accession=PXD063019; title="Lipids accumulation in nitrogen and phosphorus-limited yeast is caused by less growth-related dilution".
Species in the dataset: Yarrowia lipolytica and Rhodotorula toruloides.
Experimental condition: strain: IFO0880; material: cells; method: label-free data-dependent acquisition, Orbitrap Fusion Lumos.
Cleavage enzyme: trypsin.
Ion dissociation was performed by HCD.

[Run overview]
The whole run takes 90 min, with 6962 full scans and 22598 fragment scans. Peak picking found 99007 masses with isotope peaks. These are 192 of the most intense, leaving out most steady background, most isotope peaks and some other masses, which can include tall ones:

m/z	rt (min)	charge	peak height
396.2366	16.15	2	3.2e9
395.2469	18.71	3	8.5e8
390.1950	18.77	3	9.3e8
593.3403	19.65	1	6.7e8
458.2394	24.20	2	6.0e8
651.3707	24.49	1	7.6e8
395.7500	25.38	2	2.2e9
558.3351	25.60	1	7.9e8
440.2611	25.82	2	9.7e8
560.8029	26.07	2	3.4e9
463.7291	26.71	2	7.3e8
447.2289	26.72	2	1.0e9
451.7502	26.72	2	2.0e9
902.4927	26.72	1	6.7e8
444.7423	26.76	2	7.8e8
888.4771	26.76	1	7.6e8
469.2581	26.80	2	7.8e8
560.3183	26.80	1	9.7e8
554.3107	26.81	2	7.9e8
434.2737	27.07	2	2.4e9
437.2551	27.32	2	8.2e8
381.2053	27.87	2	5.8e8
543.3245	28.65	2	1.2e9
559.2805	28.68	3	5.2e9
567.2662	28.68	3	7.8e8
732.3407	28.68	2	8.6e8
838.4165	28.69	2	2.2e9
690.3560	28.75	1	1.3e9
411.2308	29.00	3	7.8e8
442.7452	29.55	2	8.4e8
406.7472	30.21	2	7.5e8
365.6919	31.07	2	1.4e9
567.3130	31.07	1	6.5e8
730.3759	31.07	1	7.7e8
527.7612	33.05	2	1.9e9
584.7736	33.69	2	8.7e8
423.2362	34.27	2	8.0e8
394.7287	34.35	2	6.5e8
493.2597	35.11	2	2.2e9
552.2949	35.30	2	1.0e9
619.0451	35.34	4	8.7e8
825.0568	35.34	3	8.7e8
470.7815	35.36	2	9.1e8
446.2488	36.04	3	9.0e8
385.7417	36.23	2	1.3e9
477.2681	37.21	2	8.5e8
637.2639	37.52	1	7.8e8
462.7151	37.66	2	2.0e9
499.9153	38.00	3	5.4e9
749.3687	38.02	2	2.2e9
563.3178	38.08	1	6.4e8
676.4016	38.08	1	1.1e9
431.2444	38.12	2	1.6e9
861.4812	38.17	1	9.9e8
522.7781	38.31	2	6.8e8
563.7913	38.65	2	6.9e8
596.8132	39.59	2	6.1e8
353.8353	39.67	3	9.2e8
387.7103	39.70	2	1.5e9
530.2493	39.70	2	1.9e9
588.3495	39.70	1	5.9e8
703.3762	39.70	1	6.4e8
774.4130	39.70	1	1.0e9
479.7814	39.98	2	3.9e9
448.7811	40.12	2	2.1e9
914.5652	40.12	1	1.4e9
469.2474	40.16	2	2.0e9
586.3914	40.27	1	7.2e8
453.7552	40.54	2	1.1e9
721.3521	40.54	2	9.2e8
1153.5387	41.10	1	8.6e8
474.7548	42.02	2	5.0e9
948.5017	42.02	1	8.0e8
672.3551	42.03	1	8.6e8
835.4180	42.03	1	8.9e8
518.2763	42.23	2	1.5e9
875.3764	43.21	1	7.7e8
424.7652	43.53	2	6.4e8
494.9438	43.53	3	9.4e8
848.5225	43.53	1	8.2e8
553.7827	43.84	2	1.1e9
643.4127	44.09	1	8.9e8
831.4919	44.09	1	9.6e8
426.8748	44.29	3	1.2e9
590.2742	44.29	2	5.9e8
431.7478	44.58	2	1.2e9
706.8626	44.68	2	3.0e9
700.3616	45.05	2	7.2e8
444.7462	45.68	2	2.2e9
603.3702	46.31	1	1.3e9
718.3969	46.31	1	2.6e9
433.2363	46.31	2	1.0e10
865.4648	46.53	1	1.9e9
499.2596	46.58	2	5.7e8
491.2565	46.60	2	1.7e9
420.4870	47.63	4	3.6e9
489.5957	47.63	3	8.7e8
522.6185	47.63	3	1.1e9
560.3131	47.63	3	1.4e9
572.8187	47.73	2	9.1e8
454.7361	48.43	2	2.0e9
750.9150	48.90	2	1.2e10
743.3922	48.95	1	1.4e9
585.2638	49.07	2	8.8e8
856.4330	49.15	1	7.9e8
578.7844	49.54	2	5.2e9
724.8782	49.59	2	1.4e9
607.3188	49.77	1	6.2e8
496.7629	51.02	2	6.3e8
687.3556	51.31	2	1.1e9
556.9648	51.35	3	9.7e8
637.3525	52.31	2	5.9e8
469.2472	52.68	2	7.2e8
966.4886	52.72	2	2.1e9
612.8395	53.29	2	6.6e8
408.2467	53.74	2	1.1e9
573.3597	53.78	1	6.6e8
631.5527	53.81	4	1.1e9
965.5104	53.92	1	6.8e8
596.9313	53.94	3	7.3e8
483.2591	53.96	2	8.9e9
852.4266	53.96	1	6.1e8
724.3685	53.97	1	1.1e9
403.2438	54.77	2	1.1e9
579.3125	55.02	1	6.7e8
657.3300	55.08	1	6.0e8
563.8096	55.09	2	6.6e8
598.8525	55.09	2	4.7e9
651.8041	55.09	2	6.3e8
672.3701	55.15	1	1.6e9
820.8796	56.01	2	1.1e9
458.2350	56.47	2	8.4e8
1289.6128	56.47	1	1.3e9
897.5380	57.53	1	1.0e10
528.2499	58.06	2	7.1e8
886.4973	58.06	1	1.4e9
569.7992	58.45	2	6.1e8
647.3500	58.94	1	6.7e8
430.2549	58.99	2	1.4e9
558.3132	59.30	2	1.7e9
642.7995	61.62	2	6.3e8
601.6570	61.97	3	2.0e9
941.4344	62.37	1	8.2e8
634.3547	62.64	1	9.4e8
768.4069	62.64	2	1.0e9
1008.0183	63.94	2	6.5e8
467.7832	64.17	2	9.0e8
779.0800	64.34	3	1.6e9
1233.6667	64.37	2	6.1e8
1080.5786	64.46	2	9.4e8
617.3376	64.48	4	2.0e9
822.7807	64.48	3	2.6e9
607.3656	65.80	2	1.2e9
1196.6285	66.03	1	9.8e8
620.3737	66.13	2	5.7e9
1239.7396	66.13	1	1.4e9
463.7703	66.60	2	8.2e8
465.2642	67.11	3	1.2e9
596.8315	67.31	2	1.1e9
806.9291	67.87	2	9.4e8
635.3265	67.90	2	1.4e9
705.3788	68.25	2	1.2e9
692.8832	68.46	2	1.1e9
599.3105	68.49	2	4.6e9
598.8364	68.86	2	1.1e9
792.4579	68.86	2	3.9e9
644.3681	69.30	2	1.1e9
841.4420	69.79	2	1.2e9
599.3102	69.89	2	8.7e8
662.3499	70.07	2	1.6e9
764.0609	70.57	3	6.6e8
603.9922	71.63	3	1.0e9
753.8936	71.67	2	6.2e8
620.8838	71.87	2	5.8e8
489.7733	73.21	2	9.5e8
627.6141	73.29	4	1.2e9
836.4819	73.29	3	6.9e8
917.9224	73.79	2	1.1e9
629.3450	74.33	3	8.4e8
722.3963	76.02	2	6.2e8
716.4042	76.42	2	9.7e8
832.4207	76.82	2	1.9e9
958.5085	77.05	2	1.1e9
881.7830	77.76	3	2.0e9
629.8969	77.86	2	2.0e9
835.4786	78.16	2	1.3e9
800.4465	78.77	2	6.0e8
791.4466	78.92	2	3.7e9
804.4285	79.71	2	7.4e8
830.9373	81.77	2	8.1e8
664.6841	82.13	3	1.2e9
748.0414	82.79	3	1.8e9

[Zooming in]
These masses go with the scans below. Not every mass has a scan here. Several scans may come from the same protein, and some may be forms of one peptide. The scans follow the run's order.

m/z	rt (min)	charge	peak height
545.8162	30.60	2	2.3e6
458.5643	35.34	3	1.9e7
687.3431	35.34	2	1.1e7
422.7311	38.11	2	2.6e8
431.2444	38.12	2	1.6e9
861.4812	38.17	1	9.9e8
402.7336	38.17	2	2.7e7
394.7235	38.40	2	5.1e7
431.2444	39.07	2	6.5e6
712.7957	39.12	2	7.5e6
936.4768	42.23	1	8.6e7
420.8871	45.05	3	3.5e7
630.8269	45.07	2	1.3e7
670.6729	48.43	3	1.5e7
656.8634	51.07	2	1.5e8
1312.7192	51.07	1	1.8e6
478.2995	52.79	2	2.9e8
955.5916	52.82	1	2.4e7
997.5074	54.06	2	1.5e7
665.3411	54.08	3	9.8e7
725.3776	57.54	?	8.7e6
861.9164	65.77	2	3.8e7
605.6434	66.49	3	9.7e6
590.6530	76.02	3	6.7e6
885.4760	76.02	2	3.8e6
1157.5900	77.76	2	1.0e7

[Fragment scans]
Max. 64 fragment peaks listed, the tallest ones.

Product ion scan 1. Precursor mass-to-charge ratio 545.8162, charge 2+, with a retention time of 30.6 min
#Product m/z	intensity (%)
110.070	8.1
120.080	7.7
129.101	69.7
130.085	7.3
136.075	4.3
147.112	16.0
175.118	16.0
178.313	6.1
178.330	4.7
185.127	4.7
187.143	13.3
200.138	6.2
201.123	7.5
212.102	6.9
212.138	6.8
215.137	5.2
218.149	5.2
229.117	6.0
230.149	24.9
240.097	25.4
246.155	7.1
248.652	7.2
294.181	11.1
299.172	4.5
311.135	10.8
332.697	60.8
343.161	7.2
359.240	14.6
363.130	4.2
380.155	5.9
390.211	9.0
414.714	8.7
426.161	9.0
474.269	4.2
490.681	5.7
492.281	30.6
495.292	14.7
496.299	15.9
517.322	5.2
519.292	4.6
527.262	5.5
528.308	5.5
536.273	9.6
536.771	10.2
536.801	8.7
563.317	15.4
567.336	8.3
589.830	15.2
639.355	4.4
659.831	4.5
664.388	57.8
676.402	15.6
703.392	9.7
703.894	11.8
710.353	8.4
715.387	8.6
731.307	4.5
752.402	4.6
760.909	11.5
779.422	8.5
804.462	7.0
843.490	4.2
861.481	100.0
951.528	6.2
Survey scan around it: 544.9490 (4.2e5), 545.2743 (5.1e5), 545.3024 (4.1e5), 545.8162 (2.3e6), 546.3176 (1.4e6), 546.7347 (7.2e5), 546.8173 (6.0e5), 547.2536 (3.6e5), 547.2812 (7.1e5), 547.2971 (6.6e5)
Call: TKGQLAPTFK (99%)
Identified fragments: immonium F at 120.080, y1-H2O at 129.101, y1-NH3 at 130.085, y1 at 147.112, b2-H2O at 212.138, b2 at 230.149, y2 at 294.181, int(GQL) at 299.172, y4-H2O at 474.269, y4 at 492.281, y9++ at 495.292, b5 at 528.308, y5 at 563.317, y6 at 676.402, y7 at 804.462, y8 at 861.481

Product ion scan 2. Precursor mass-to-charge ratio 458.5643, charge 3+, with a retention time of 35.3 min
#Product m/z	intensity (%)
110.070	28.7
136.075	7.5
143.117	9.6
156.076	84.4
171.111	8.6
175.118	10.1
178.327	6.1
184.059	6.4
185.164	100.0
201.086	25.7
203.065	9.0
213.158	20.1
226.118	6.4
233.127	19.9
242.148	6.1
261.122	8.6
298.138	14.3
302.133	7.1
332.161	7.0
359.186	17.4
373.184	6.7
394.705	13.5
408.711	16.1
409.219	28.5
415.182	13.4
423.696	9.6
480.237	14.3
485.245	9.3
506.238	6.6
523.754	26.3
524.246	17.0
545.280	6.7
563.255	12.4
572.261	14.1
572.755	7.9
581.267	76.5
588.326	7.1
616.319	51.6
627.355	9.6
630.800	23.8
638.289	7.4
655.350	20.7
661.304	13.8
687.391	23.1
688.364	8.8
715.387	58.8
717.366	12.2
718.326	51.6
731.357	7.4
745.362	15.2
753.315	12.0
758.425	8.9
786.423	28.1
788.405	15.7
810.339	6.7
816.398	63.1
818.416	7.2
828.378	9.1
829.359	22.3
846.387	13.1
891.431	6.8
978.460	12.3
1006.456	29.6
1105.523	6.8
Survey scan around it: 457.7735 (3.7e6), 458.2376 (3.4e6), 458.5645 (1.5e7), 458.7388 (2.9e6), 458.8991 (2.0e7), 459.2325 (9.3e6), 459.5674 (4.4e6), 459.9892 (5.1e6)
Call: LVDSLQGHDGPVH (99%)
Identified fragments: immonium H at 110.070, y1 at 156.076, a2 at 185.164, int(DS) at 203.065, b2 at 213.158, int(LQ) at 242.148, int(VDS) at 302.133, y4 at 409.219, y8-NH3++ at 415.182, y8++ at 423.696, y9++ at 480.237, y5-H2O at 506.238, y10++ at 523.754, y5 at 524.246, y11-H2O++ at 572.261, y11-NH3++ at 572.755, y11++ at 581.267, y12++ at 630.800, y6 at 661.304, y7 at 718.326, y8-H2O at 828.378, y8-NH3 at 829.359, y8 at 846.387

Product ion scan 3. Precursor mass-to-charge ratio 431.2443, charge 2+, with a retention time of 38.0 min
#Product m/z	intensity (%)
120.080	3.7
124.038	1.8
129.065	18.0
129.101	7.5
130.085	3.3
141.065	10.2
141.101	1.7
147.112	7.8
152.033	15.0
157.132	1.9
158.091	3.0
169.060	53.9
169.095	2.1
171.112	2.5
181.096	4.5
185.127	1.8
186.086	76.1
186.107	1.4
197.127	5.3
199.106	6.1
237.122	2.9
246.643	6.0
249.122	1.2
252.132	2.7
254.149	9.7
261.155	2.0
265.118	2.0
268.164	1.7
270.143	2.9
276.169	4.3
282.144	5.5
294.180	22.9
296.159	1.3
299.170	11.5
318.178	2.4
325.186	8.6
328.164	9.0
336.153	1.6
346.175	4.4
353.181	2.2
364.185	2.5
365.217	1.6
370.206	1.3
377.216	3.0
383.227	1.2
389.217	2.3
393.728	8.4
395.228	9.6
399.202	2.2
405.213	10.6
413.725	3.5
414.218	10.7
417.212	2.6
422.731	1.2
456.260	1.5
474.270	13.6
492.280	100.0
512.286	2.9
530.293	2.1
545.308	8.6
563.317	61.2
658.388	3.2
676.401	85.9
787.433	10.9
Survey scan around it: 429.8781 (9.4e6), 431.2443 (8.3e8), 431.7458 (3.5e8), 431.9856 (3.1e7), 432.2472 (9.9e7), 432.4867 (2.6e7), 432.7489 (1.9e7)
Against scan 1, this peptide measures about 229.14 Da lighter. Shared peaks include scan 1's y1, y2, y4, y5 and y6. Moved by the same mass: that scan's b5 to 299.170 (b3 here).
Call: GQLAPTFK (99%)
Identified fragments: immonium F at 120.080, y1-H2O at 129.101, y1-NH3 at 130.085, int(AP-CO) at 141.101, y1 at 147.112, int(LA-CO) at 157.132, a2 at 158.091, b2-NH3 at 169.060, int(AP) at 169.095, int(PT-CO) at 171.112, int(PT-H2O) at 181.096, int(LA) at 185.127, b2 at 186.086, int(PT) at 199.106, y4++ at 246.643, int(TF) at 249.122, int(APT-H2O) at 252.132, int(APT) at 270.143, y2-H2O at 276.169, b3-NH3 at 282.144, y2 at 294.180, b3 at 299.170, int(PTF-H2O) at 328.164, int(PTF) at 346.175, b4-NH3 at 353.181, b4 at 370.206, y3-H2O at 377.216, int(LAPT) at 383.227, y7-H2O++ at 393.728, y3 at 395.228, int(APTF) at 417.212, prec-NH3++ at 422.731, y4-H2O at 474.270, y4 at 492.280, y5-H2O at 545.308, y5 at 563.317, y6-H2O at 658.388, y6 at 676.401, y7-NH3 at 787.433

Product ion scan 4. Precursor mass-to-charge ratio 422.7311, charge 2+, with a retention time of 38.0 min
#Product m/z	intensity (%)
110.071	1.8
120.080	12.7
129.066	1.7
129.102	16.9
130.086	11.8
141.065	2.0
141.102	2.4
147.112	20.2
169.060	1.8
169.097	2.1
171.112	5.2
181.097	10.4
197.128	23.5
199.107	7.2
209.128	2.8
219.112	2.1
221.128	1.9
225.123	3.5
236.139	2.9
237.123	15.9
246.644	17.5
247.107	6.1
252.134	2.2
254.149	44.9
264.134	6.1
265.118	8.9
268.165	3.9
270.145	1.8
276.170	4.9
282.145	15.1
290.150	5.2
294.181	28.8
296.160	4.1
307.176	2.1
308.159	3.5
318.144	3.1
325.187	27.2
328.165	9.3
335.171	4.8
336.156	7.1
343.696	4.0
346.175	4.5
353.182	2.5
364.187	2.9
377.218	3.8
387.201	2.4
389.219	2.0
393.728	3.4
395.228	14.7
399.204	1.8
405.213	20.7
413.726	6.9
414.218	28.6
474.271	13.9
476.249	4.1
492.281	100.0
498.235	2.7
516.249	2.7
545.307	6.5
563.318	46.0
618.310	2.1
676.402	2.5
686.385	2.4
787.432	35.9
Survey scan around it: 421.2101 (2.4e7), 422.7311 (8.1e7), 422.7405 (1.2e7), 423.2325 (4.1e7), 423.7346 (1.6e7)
Compared with scan 3, the neutral mass is about 17.03 Da lighter. Recurring here: scan 3's y1, y2, y3, y4, y4++, y5 and y6. Moved by the same mass: scan 3's b2 to 169.060, b3 to 282.145, b4 to 353.182.
Call: GQ[Ammonia-loss]LAPTFK (70%)
Identified fragments: immonium F at 120.080, y1-H2O at 129.102, y1-NH3 at 130.086, a2 at 141.065, int(AP-CO) at 141.102, y1 at 147.112, b2 at 169.060, int(AP) at 169.097, int(PT-CO) at 171.112, int(PT-H2O) at 181.097, int(Q[Ammonia-loss]L-CO) at 197.128, int(PT) at 199.107, int(Q[Ammonia-loss]L) at 225.123, y4++ at 246.644, int(APT-H2O) at 252.134, a3 at 254.149, b3-H2O at 264.134, b3-NH3 at 265.118, int(APT) at 270.145, y2-H2O at 276.170, b3 at 282.145, y2 at 294.181, int(Q[Ammonia-loss]LA) at 296.160, a4 at 325.187, int(PTF-H2O) at 328.165, b4-H2O at 335.171, b4-NH3 at 336.156, int(PTF) at 346.175, b4 at 353.182, y3-H2O at 377.218, y3 at 395.228, prec-H2O++ at 413.726, prec-NH3++ at 414.218, y4-H2O at 474.271, y4 at 492.281, y5-H2O at 545.307, y5 at 563.318, y6 at 676.402, y7 at 787.432

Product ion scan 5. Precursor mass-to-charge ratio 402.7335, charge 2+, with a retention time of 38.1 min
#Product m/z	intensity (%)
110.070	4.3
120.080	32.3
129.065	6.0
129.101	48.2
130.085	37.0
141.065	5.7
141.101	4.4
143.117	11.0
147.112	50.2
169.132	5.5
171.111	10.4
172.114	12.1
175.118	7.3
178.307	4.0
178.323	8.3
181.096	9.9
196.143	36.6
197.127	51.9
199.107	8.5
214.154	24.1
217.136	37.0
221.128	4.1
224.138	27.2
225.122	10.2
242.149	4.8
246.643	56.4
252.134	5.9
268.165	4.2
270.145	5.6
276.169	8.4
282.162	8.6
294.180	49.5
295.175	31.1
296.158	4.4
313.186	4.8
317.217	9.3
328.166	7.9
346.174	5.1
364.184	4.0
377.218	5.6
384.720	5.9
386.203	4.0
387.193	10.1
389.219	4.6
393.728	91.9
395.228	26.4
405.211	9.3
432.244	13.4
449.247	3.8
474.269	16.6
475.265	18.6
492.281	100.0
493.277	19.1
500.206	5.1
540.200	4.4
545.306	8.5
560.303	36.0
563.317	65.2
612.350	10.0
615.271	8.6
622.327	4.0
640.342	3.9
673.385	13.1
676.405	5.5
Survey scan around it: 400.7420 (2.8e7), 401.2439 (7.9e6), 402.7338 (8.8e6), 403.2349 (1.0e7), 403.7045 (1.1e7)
Relative to scan 3, this peptide measures about 57.02 Da lighter. The peaks in common include scan 3's y1, y2, y3, y4, y4++, y5 and y6. Moved by the same mass: scan 3's b3 to 242.149 (b2 here), b4 to 313.186 (b3 here).
Call: QLAPTFK (99%)
Identified fragments: immonium F at 120.080, y1-H2O at 129.101, y1-NH3 at 130.085, y1 at 147.112, int(PT-CO) at 171.111, int(PT-H2O) at 181.096, int(PT) at 199.107, a2 at 214.154, b2-H2O at 224.138, b2-NH3 at 225.122, b2 at 242.149, y4++ at 246.643, int(APT-H2O) at 252.134, int(APT) at 270.145, y2-H2O at 276.169, y5++ at 282.162, y2 at 294.180, b3-H2O at 295.175, b3-NH3 at 296.158, b3 at 313.186, int(PTF-H2O) at 328.166, int(PTF) at 346.174, y3-H2O at 377.218, prec-H2O++ at 393.728, y3 at 395.228, y4-H2O at 474.269, y4 at 492.281, b5-H2O at 493.277, y5-H2O at 545.306, y5 at 563.317, b6-H2O at 640.342, y6 at 676.405

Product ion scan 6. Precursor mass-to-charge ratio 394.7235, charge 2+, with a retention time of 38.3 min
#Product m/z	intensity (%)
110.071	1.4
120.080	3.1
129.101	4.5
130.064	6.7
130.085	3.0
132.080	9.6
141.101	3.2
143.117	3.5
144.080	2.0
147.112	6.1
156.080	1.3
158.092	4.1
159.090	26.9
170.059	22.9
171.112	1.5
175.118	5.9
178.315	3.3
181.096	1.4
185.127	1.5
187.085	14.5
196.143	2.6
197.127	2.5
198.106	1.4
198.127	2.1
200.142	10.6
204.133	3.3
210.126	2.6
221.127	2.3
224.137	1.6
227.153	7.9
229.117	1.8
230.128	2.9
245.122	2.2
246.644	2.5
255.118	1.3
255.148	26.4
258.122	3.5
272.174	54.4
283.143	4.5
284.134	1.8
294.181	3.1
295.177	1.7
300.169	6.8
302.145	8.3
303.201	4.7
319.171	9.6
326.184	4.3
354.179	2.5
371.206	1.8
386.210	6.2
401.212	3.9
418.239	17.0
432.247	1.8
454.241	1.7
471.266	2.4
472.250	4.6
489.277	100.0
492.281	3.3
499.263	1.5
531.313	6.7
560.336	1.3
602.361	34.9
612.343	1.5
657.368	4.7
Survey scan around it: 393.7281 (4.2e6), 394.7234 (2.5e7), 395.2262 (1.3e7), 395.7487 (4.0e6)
Call: WIAVGSR (99%)
Identified fragments: int(AV-CO) at 143.117, y1-NH3 at 158.092, immonium W at 159.090, int(AV) at 171.112, y1 at 175.118, int(IA) at 185.127, y2-NH3 at 245.122, a2 at 272.174, b2 at 300.169, y3-NH3 at 302.145, y3 at 319.171, b3 at 371.206, prec-NH3++ at 386.210, y4-NH3 at 401.212, y4 at 418.239, y5-H2O at 471.266, y5-NH3 at 472.250, y5 at 489.277, y6 at 602.361

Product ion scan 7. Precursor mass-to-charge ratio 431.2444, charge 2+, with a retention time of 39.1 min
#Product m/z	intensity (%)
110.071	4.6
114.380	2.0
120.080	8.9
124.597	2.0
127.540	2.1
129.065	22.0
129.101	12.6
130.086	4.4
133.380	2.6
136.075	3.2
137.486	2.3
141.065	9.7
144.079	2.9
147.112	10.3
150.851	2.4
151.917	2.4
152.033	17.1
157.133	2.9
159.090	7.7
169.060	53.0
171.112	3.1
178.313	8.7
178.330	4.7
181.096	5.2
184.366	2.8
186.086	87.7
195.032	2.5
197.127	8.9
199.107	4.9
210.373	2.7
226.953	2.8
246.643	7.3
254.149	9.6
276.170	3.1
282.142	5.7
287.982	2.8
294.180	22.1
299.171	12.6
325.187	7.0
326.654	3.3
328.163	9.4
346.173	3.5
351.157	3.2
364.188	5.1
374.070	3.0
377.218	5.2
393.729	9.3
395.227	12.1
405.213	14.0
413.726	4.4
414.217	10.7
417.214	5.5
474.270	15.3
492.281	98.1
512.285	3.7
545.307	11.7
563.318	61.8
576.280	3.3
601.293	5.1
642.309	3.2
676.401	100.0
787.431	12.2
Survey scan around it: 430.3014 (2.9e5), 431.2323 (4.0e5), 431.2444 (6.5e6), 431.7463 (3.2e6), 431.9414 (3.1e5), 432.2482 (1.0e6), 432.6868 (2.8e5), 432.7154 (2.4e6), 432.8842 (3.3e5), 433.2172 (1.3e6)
Same precursor as scan 3. The peaks in common include that scan's b3, y1, y2, y3, y4, y4++, y5 and y6.
Call: GQLAPTFK (99%)
Identified fragments: immonium F at 120.080, y1-H2O at 129.101, y1-NH3 at 130.086, y1 at 147.112, b2-NH3 at 169.060, int(PT-CO) at 171.112, int(PT-H2O) at 181.096, b2 at 186.086, int(PT) at 199.107, y4++ at 246.643, y2-H2O at 276.170, b3-NH3 at 282.142, y2 at 294.180, b3 at 299.171, int(PTF-H2O) at 328.163, int(PTF) at 346.173, y3-H2O at 377.218, y7-H2O++ at 393.729, y3 at 395.227, int(APTF) at 417.214, y4-H2O at 474.270, y4 at 492.281, y5-H2O at 545.307, y5 at 563.318, y6 at 676.401, y7-NH3 at 787.431

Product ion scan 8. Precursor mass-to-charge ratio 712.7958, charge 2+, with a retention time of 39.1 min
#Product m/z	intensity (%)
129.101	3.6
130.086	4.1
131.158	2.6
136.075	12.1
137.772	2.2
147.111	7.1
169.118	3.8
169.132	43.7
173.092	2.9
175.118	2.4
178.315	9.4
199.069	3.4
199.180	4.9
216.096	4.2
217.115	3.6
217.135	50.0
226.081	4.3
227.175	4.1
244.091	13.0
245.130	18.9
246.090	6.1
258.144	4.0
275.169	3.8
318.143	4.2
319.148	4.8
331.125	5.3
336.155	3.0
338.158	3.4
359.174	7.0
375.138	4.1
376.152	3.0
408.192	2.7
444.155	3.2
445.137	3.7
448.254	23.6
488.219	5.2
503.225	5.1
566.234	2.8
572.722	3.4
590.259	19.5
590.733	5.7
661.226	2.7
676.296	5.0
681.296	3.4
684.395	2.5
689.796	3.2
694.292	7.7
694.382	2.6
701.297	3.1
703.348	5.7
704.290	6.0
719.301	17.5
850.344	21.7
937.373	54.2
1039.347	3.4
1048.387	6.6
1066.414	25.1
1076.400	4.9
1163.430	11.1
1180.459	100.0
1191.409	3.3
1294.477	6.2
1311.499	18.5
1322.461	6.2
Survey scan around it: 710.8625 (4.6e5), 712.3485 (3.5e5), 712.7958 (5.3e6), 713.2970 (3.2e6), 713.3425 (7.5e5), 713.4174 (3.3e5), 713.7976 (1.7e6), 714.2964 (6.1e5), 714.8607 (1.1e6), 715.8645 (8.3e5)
Call: LMNESMESC[Nethylmaleimide]QK (99%)
Identified fragments: y1-H2O at 129.101, y1-NH3 at 130.086, y1 at 147.111, int(NE-CO) at 216.096, a2 at 217.135, int(NE-H2O) at 226.081, int(NE) at 244.091, b2 at 245.130, int(MN) at 246.090, y2-NH3 at 258.144, y2 at 275.169, int(NES) at 331.125, b3 at 359.174, int(SC[Nethylmaleimide]Q) at 444.155, int(ESC[Nethylmaleimide]) at 445.137, b4 at 488.219, y3 at 503.225, y4 at 590.259, y9++ at 590.733, y5-H2O at 701.297, y5 at 719.301, y6 at 850.344, y7 at 937.373, y8 at 1066.414, y9-NH3 at 1163.430, y9 at 1180.459, y10-NH3 at 1294.477, y10 at 1311.499

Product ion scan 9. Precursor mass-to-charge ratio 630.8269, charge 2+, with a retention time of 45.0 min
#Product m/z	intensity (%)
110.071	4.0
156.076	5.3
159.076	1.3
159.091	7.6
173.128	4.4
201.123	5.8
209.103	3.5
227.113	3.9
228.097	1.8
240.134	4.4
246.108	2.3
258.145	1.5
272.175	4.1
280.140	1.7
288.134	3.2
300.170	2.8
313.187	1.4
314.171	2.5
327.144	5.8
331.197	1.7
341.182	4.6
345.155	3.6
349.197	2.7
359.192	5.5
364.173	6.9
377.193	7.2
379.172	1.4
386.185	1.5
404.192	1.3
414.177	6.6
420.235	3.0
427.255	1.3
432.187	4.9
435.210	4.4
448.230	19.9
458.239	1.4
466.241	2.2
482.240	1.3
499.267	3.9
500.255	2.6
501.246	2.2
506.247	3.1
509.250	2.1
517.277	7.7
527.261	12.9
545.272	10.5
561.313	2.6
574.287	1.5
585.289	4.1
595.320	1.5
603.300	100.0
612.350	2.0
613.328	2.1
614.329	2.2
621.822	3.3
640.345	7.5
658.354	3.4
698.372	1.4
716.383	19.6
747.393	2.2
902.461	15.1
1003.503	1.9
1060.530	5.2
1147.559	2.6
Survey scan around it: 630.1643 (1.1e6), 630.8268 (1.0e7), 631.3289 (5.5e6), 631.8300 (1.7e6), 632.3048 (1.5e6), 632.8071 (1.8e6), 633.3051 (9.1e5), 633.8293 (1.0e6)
Call: LSGTWIPAAHAH (99%)
Identified fragments: immonium H at 110.071, y1 at 156.076, int(GT) at 159.076, immonium W at 159.091, a2 at 173.128, b2 at 201.123, y2-H2O at 209.103, y2 at 227.113, int(SGT-H2O) at 228.097, b3-H2O at 240.134, int(SGT) at 246.108, b3 at 258.145, int(WI-CO) at 272.175, int(AAH) at 280.140, int(TW) at 288.134, int(WI) at 300.170, int(GTW-H2O) at 327.144, a4 at 331.197, b4-H2O at 341.182, int(GTW) at 345.155, b4 at 359.192, y3 at 364.173, int(PAAH) at 377.193, int(SGTW) at 432.187, y4 at 435.210, int(PAAHA) at 448.230, int(GTWI) at 458.239, y5 at 506.247, a5 at 517.277, b5-H2O at 527.261, b5 at 545.272, y11++ at 574.287, y6 at 603.300, prec-H2O++ at 621.822, b6-H2O at 640.345, b6 at 658.354, y7 at 716.383, y8 at 902.461, y9 at 1003.503, y10 at 1060.530, y11 at 1147.559

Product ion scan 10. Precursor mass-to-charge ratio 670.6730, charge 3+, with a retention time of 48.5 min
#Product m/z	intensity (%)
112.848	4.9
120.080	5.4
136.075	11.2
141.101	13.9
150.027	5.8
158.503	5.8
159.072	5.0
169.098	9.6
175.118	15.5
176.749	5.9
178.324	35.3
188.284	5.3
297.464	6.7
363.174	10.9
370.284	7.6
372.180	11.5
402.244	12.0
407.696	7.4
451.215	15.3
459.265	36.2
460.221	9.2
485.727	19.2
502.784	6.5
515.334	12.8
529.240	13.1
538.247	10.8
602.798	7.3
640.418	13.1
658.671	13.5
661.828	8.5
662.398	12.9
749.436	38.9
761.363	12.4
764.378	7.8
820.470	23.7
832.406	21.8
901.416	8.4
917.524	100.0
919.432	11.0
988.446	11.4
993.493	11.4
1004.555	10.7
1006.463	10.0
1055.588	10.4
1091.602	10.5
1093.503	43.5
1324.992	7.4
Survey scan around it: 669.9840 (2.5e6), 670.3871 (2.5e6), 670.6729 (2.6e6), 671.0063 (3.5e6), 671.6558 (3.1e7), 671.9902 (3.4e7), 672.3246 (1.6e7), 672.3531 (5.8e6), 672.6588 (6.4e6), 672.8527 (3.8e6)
Call: RPAM[Oxidation]STTASSSPASFLVQR (65%) or RPAMSTTSSSSPASFLVQR (30%)
Identified fragments, assuming the first: immonium F at 120.080, int(PA-CO) at 141.101, int(PA) at 169.098, y1 at 175.118, b7-H2O++ at 372.180, y3 at 402.244, b8-H2O++ at 407.696, b9-H2O++ at 451.215, y8++ at 459.265, b9++ at 460.221, y9++ at 502.784, y4 at 515.334, b11-H2O++ at 538.247, y5 at 662.398, y6 at 749.436, b7 at 761.363, y7 at 820.470, b8 at 832.406, b9-H2O at 901.416, y8 at 917.524, b9 at 919.432, b10-H2O at 988.446, y9 at 1004.555, b10 at 1006.463, y10 at 1091.602, b11 at 1093.503

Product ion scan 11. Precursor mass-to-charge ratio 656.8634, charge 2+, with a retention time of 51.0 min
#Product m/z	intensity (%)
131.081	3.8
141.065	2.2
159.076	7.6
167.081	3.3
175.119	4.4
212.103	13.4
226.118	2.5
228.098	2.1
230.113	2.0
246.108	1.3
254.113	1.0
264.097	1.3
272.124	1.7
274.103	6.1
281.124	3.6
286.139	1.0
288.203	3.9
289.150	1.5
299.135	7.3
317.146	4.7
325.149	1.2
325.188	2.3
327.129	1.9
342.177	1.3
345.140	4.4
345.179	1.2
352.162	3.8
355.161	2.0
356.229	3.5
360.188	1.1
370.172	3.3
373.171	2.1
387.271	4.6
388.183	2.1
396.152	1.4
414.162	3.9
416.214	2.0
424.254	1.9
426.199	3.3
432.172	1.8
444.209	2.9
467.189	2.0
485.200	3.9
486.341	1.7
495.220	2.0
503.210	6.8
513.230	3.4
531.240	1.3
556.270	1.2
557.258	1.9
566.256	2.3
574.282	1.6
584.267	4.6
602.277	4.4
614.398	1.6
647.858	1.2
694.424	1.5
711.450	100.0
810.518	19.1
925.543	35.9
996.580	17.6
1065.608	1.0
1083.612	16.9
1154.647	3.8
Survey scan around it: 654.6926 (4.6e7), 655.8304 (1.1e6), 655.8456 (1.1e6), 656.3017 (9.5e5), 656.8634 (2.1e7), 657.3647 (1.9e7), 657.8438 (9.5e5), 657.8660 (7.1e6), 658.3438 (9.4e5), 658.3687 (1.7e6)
Call: ASASADVPQVVIR (99%)
Identified fragments: a2 at 131.081, b2-H2O at 141.065, b2 at 159.076, y1 at 175.119, b3-H2O at 212.103, int(PQ) at 226.118, int(SAS-H2O) at 228.098, b3 at 230.113, int(SAS) at 246.108, int(SAD) at 274.103, int(ADV) at 286.139, y2 at 288.203, a4 at 289.150, b4-H2O at 299.135, b4 at 317.146, int(VPQ) at 325.188, int(ASAD) at 345.140, y6++ at 356.229, a5 at 360.188, b5-H2O at 370.172, int(SADV) at 373.171, y3 at 387.271, b5 at 388.183, int(VPQV) at 424.254, b6-H2O at 485.200, y4 at 486.341, b6 at 503.210, a7 at 574.282, b7-H2O at 584.267, b7 at 602.277, y5 at 614.398, prec-H2O++ at 647.858, y6-NH3 at 694.424, y6 at 711.450, y7 at 810.518, y8 at 925.543, y9 at 996.580, y10-H2O at 1065.608, y10 at 1083.612, y11 at 1154.647

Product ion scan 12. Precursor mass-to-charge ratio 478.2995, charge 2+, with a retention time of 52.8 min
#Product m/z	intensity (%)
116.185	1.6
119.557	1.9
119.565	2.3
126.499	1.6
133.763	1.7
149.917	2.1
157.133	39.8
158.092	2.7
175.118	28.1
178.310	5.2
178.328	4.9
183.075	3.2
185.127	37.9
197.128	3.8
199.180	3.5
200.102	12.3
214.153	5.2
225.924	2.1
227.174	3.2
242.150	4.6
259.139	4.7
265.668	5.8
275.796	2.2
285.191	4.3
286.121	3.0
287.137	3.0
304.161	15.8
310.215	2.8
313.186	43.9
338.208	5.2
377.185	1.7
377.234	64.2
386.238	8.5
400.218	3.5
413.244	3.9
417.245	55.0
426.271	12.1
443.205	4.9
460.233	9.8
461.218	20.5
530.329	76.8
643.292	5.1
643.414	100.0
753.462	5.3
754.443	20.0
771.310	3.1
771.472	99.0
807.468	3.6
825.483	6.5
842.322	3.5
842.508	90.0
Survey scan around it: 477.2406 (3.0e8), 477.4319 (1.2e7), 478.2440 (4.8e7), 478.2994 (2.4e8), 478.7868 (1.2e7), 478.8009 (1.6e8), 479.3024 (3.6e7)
Call: IAQLILER (99%)
Identified fragments: a2 at 157.133, y1-NH3 at 158.092, y1 at 175.118, b2 at 185.127, int(LI-CO) at 199.180, int(AQ) at 200.102, int(QL-CO) at 214.153, int(LI) at 227.174, int(QL) at 242.150, y4++ at 265.668, a3 at 285.191, y2-NH3 at 287.137, y2 at 304.161, b3 at 313.186, y6-H2O++ at 377.234, y6++ at 386.238, y3-NH3 at 400.218, y7-NH3++ at 413.244, y3 at 417.245, b4 at 426.271, y4 at 530.329, y5 at 643.414, y6-H2O at 753.462, y6-NH3 at 754.443, y6 at 771.472, y7-NH3 at 825.483, y7 at 842.508

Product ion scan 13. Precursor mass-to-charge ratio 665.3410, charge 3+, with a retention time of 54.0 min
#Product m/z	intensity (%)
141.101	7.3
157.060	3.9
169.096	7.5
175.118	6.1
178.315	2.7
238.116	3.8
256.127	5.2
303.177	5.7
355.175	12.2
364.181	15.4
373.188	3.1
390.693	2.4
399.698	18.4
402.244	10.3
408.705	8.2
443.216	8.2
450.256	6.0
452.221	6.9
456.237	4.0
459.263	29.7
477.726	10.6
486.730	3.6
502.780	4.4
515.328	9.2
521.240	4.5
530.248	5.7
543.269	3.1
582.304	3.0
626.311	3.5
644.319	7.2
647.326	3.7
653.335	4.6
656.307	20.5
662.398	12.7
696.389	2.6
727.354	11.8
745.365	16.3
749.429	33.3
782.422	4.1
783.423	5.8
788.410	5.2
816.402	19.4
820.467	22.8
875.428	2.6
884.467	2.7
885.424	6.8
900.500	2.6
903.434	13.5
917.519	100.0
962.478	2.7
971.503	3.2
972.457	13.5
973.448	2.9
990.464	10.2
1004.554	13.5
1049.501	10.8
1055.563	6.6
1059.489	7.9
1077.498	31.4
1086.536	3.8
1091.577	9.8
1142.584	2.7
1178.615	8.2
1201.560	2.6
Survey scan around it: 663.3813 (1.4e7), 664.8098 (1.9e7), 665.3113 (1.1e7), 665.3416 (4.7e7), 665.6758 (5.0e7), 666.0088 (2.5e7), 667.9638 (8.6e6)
Call: RPAMSTTASSSPASFLVQR (99%)
Identified fragments: int(PA-CO) at 141.101, int(PA) at 169.096, y1 at 175.118, int(SPA-H2O) at 238.116, int(SPA) at 256.127, y2 at 303.177, b7-H2O++ at 364.181, b7++ at 373.188, b8-H2O++ at 399.698, y3 at 402.244, b8++ at 408.705, b9-H2O++ at 443.216, y8-H2O++ at 450.256, b9++ at 452.221, b4 at 456.237, y8++ at 459.263, b10-H2O++ at 486.730, y9++ at 502.780, y4 at 515.328, b11-H2O++ at 530.248, b5 at 543.269, b6-H2O at 626.311, b6 at 644.319, y5 at 662.398, b7-H2O at 727.354, b7 at 745.365, y6 at 749.429, a8 at 788.410, b8 at 816.402, y7 at 820.467, b9-H2O at 885.424, y8-NH3 at 900.500, b9 at 903.434, y8 at 917.519, a10 at 962.478, b10-H2O at 972.457, b10-NH3 at 973.448, b10 at 990.464, y9 at 1004.554, a11 at 1049.501, b11-H2O at 1059.489, b11 at 1077.498, y10 at 1091.577, y11 at 1178.615

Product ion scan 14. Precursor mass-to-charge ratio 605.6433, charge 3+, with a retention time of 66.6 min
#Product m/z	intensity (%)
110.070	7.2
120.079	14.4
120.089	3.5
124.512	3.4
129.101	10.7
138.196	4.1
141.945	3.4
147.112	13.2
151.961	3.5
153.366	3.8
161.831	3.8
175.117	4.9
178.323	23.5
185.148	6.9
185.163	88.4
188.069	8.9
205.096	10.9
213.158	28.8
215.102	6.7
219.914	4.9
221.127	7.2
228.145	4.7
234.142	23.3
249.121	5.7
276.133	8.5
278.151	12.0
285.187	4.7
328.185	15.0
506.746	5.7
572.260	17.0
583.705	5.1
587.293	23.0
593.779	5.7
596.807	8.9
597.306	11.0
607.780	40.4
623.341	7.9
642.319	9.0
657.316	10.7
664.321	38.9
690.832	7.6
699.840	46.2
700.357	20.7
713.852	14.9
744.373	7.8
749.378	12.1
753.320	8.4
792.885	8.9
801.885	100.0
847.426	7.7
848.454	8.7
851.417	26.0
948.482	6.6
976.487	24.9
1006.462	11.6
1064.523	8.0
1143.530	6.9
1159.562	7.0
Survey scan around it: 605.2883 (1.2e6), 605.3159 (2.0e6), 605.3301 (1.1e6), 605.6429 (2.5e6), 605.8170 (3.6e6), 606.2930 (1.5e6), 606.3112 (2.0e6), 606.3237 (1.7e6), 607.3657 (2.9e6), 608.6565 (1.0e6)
Against scan 2, this peptide measures about 441.24 Da heavier. The peaks in common include that scan's b2. Moved by the same mass, divided by the ion's charge: that scan's y1 to 597.306 (y5 here), y7 to 1159.562 (y11 here), y10++ to 744.373 (y14++ here), y11++ to 801.885 (y15++ here), y12++ to 851.417 (y16++ here).
Call: LVDSLQGHDGPVHALAW (99%)
Identified fragments: immonium H at 110.070, a2 at 185.163, y1 at 205.096, b2 at 213.158, y2 at 276.133, b3 at 328.185, y5 at 597.306, b14++ at 713.852, y14++ at 744.373, y15-H2O++ at 792.885, y15++ at 801.885, y16++ at 851.417, y11 at 1159.562

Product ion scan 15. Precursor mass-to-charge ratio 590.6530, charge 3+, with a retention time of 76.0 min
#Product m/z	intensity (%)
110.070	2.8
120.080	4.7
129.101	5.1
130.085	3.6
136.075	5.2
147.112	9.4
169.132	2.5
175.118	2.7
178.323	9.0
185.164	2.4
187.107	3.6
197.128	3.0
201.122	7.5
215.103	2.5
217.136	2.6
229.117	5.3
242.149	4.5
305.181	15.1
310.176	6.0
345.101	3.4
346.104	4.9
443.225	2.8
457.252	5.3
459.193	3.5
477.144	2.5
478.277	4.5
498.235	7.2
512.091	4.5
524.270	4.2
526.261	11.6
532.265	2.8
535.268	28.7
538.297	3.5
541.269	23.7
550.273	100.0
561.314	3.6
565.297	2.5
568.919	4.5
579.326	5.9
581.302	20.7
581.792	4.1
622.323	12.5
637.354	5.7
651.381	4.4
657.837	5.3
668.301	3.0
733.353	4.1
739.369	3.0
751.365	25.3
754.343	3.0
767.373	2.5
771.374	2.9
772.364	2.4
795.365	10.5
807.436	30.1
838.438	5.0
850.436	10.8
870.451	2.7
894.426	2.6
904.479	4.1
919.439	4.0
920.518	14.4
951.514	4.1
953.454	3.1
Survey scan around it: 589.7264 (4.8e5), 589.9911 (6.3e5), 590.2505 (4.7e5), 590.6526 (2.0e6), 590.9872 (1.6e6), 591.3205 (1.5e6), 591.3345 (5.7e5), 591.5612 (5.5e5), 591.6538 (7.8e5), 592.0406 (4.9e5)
Call: HGIVATLDLVEGSMTVK (99%)
Identified fragments: immonium H at 110.070, y1-H2O at 129.101, y1-NH3 at 130.085, y1 at 147.112, b5 at 478.277, b6-H2O at 561.314, y5 at 565.297, b6 at 579.326, y6 at 622.323, y7-H2O at 733.353, y7 at 751.365, b8 at 807.436, y8 at 850.436, b9 at 920.518

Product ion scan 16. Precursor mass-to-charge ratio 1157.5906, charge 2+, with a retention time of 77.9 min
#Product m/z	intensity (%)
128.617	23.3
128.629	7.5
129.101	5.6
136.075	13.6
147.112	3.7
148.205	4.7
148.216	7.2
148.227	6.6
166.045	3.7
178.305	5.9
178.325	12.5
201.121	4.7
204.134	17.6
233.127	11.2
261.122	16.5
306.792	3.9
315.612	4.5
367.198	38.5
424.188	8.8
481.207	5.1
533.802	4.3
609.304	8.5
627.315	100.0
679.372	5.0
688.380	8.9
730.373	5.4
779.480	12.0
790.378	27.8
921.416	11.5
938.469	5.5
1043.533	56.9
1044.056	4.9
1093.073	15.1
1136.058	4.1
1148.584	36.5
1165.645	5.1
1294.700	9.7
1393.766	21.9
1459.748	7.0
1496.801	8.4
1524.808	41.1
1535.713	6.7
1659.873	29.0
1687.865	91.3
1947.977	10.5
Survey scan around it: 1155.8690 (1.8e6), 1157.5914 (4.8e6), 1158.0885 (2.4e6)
Call: unidentified

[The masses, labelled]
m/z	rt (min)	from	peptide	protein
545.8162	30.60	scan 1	TKGQLAPTFK	40S ribosomal protein S13, variant (A0A061BLG3)
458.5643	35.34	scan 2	LVDSLQGHDGPVH	Protein transporter SEC13 (A0A0K3CKP6)
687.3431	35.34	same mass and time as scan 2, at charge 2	LVDSLQGHDGPVH	Protein transporter SEC13 (A0A0K3CKP6)
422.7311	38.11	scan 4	GQ[Ammonia-loss]LAPTFK (uncertain)	40S ribosomal protein S13, variant (A0A061BLG3), if the peptide is right
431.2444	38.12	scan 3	GQLAPTFK	40S ribosomal protein S13, variant (A0A061BLG3)
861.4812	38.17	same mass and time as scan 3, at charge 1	GQLAPTFK	40S ribosomal protein S13, variant (A0A061BLG3)
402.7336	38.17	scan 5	QLAPTFK	40S ribosomal protein S13, variant (A0A061BLG3)
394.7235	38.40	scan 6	WIAVGSR	BY PROTMAP: gi|342320734|gb|EGU12673.1| Proteophosphoglycan ppg4 [Rhodotorula glutinis ATCC 204091] (A0A0K3C4U4)
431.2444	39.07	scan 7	GQLAPTFK	40S ribosomal protein S13, variant (A0A061BLG3)
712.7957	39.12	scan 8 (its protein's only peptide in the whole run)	LMNESMESC[Nethylmaleimide]QK	Galactokinase (A0A2T0AAD8) (rests on one peptide)
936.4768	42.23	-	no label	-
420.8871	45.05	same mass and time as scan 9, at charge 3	LSGTWIPAAHAH	BY PROTMAP: gi|342320734|gb|EGU12673.1| Proteophosphoglycan ppg4 [Rhodotorula glutinis ATCC 204091] (A0A0K3C4U4)
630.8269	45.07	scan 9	LSGTWIPAAHAH	BY PROTMAP: gi|342320734|gb|EGU12673.1| Proteophosphoglycan ppg4 [Rhodotorula glutinis ATCC 204091] (A0A0K3C4U4)
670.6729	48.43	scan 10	RPAM[Oxidation]STTASSSPASFLVQR (uncertain)	Deoxyuridine 5'-triphosphate nucleotidohydrolase (A0A0K3C3K0), if the peptide is right
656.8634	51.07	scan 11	ASASADVPQVVIR	BY PROTMAP: gi|342320734|gb|EGU12673.1| Proteophosphoglycan ppg4 [Rhodotorula glutinis ATCC 204091] (A0A0K3C4U4)
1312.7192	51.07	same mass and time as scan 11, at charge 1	ASASADVPQVVIR	BY PROTMAP: gi|342320734|gb|EGU12673.1| Proteophosphoglycan ppg4 [Rhodotorula glutinis ATCC 204091] (A0A0K3C4U4)
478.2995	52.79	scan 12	IAQLILER	Deoxyuridine 5'-triphosphate nucleotidohydrolase (A0A0K3C3K0)
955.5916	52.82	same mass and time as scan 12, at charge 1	IAQLILER	Deoxyuridine 5'-triphosphate nucleotidohydrolase (A0A0K3C3K0)
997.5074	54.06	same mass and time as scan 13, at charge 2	RPAMSTTASSSPASFLVQR	Deoxyuridine 5'-triphosphate nucleotidohydrolase (A0A0K3C3K0)
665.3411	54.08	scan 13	RPAMSTTASSSPASFLVQR	Deoxyuridine 5'-triphosphate nucleotidohydrolase (A0A0K3C3K0)
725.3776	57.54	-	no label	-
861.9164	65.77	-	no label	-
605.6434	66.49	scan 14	LVDSLQGHDGPVHALAW	Protein transporter SEC13 (A0A0K3CKP6)
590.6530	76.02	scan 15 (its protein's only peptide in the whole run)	HGIVATLDLVEGSMTVK	KRR1 small subunit processome component (A0A0K3CC05) (rests on one peptide)
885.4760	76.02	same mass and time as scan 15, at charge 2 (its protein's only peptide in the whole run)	HGIVATLDLVEGSMTVK	KRR1 small subunit processome component (A0A0K3CC05) (rests on one peptide)
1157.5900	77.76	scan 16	no label	-

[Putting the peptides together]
- Scans 1, 3, 5 and 7: 3 peptides of 40S ribosomal protein S13, variant (AAT19DRAFT_11141, A0A061BLG3). These scans cover residues 131-140 of its 151 residues. Scan 4 may belong here too.
- Scans 2 and 14: 2 peptides of Protein transporter SEC13 (FGENESH: predicted gene_9.227, A0A0K3CKP6). These scans cover residues 52-68 of its 336 residues.
- Scans 6, 9 and 11: 3 peptides of BY PROTMAP: gi|342320734|gb|EGU12673.1| Proteophosphoglycan ppg4 [Rhodotorula glutinis ATCC 204091] (FGENESH: predicted gene_1.530, A0A0K3C4U4). These scans cover residues 185-191, 210-221 and 434-446 of its 1547 residues.
- Scans 12 and 13: 2 peptides of Deoxyuridine 5'-triphosphate nucleotidohydrolase (FGENESH: predicted gene_1.30, A0A0K3C3K0). These scans cover residues 80-98 and 200-207 of its 259 residues. Scan 10 may belong here too.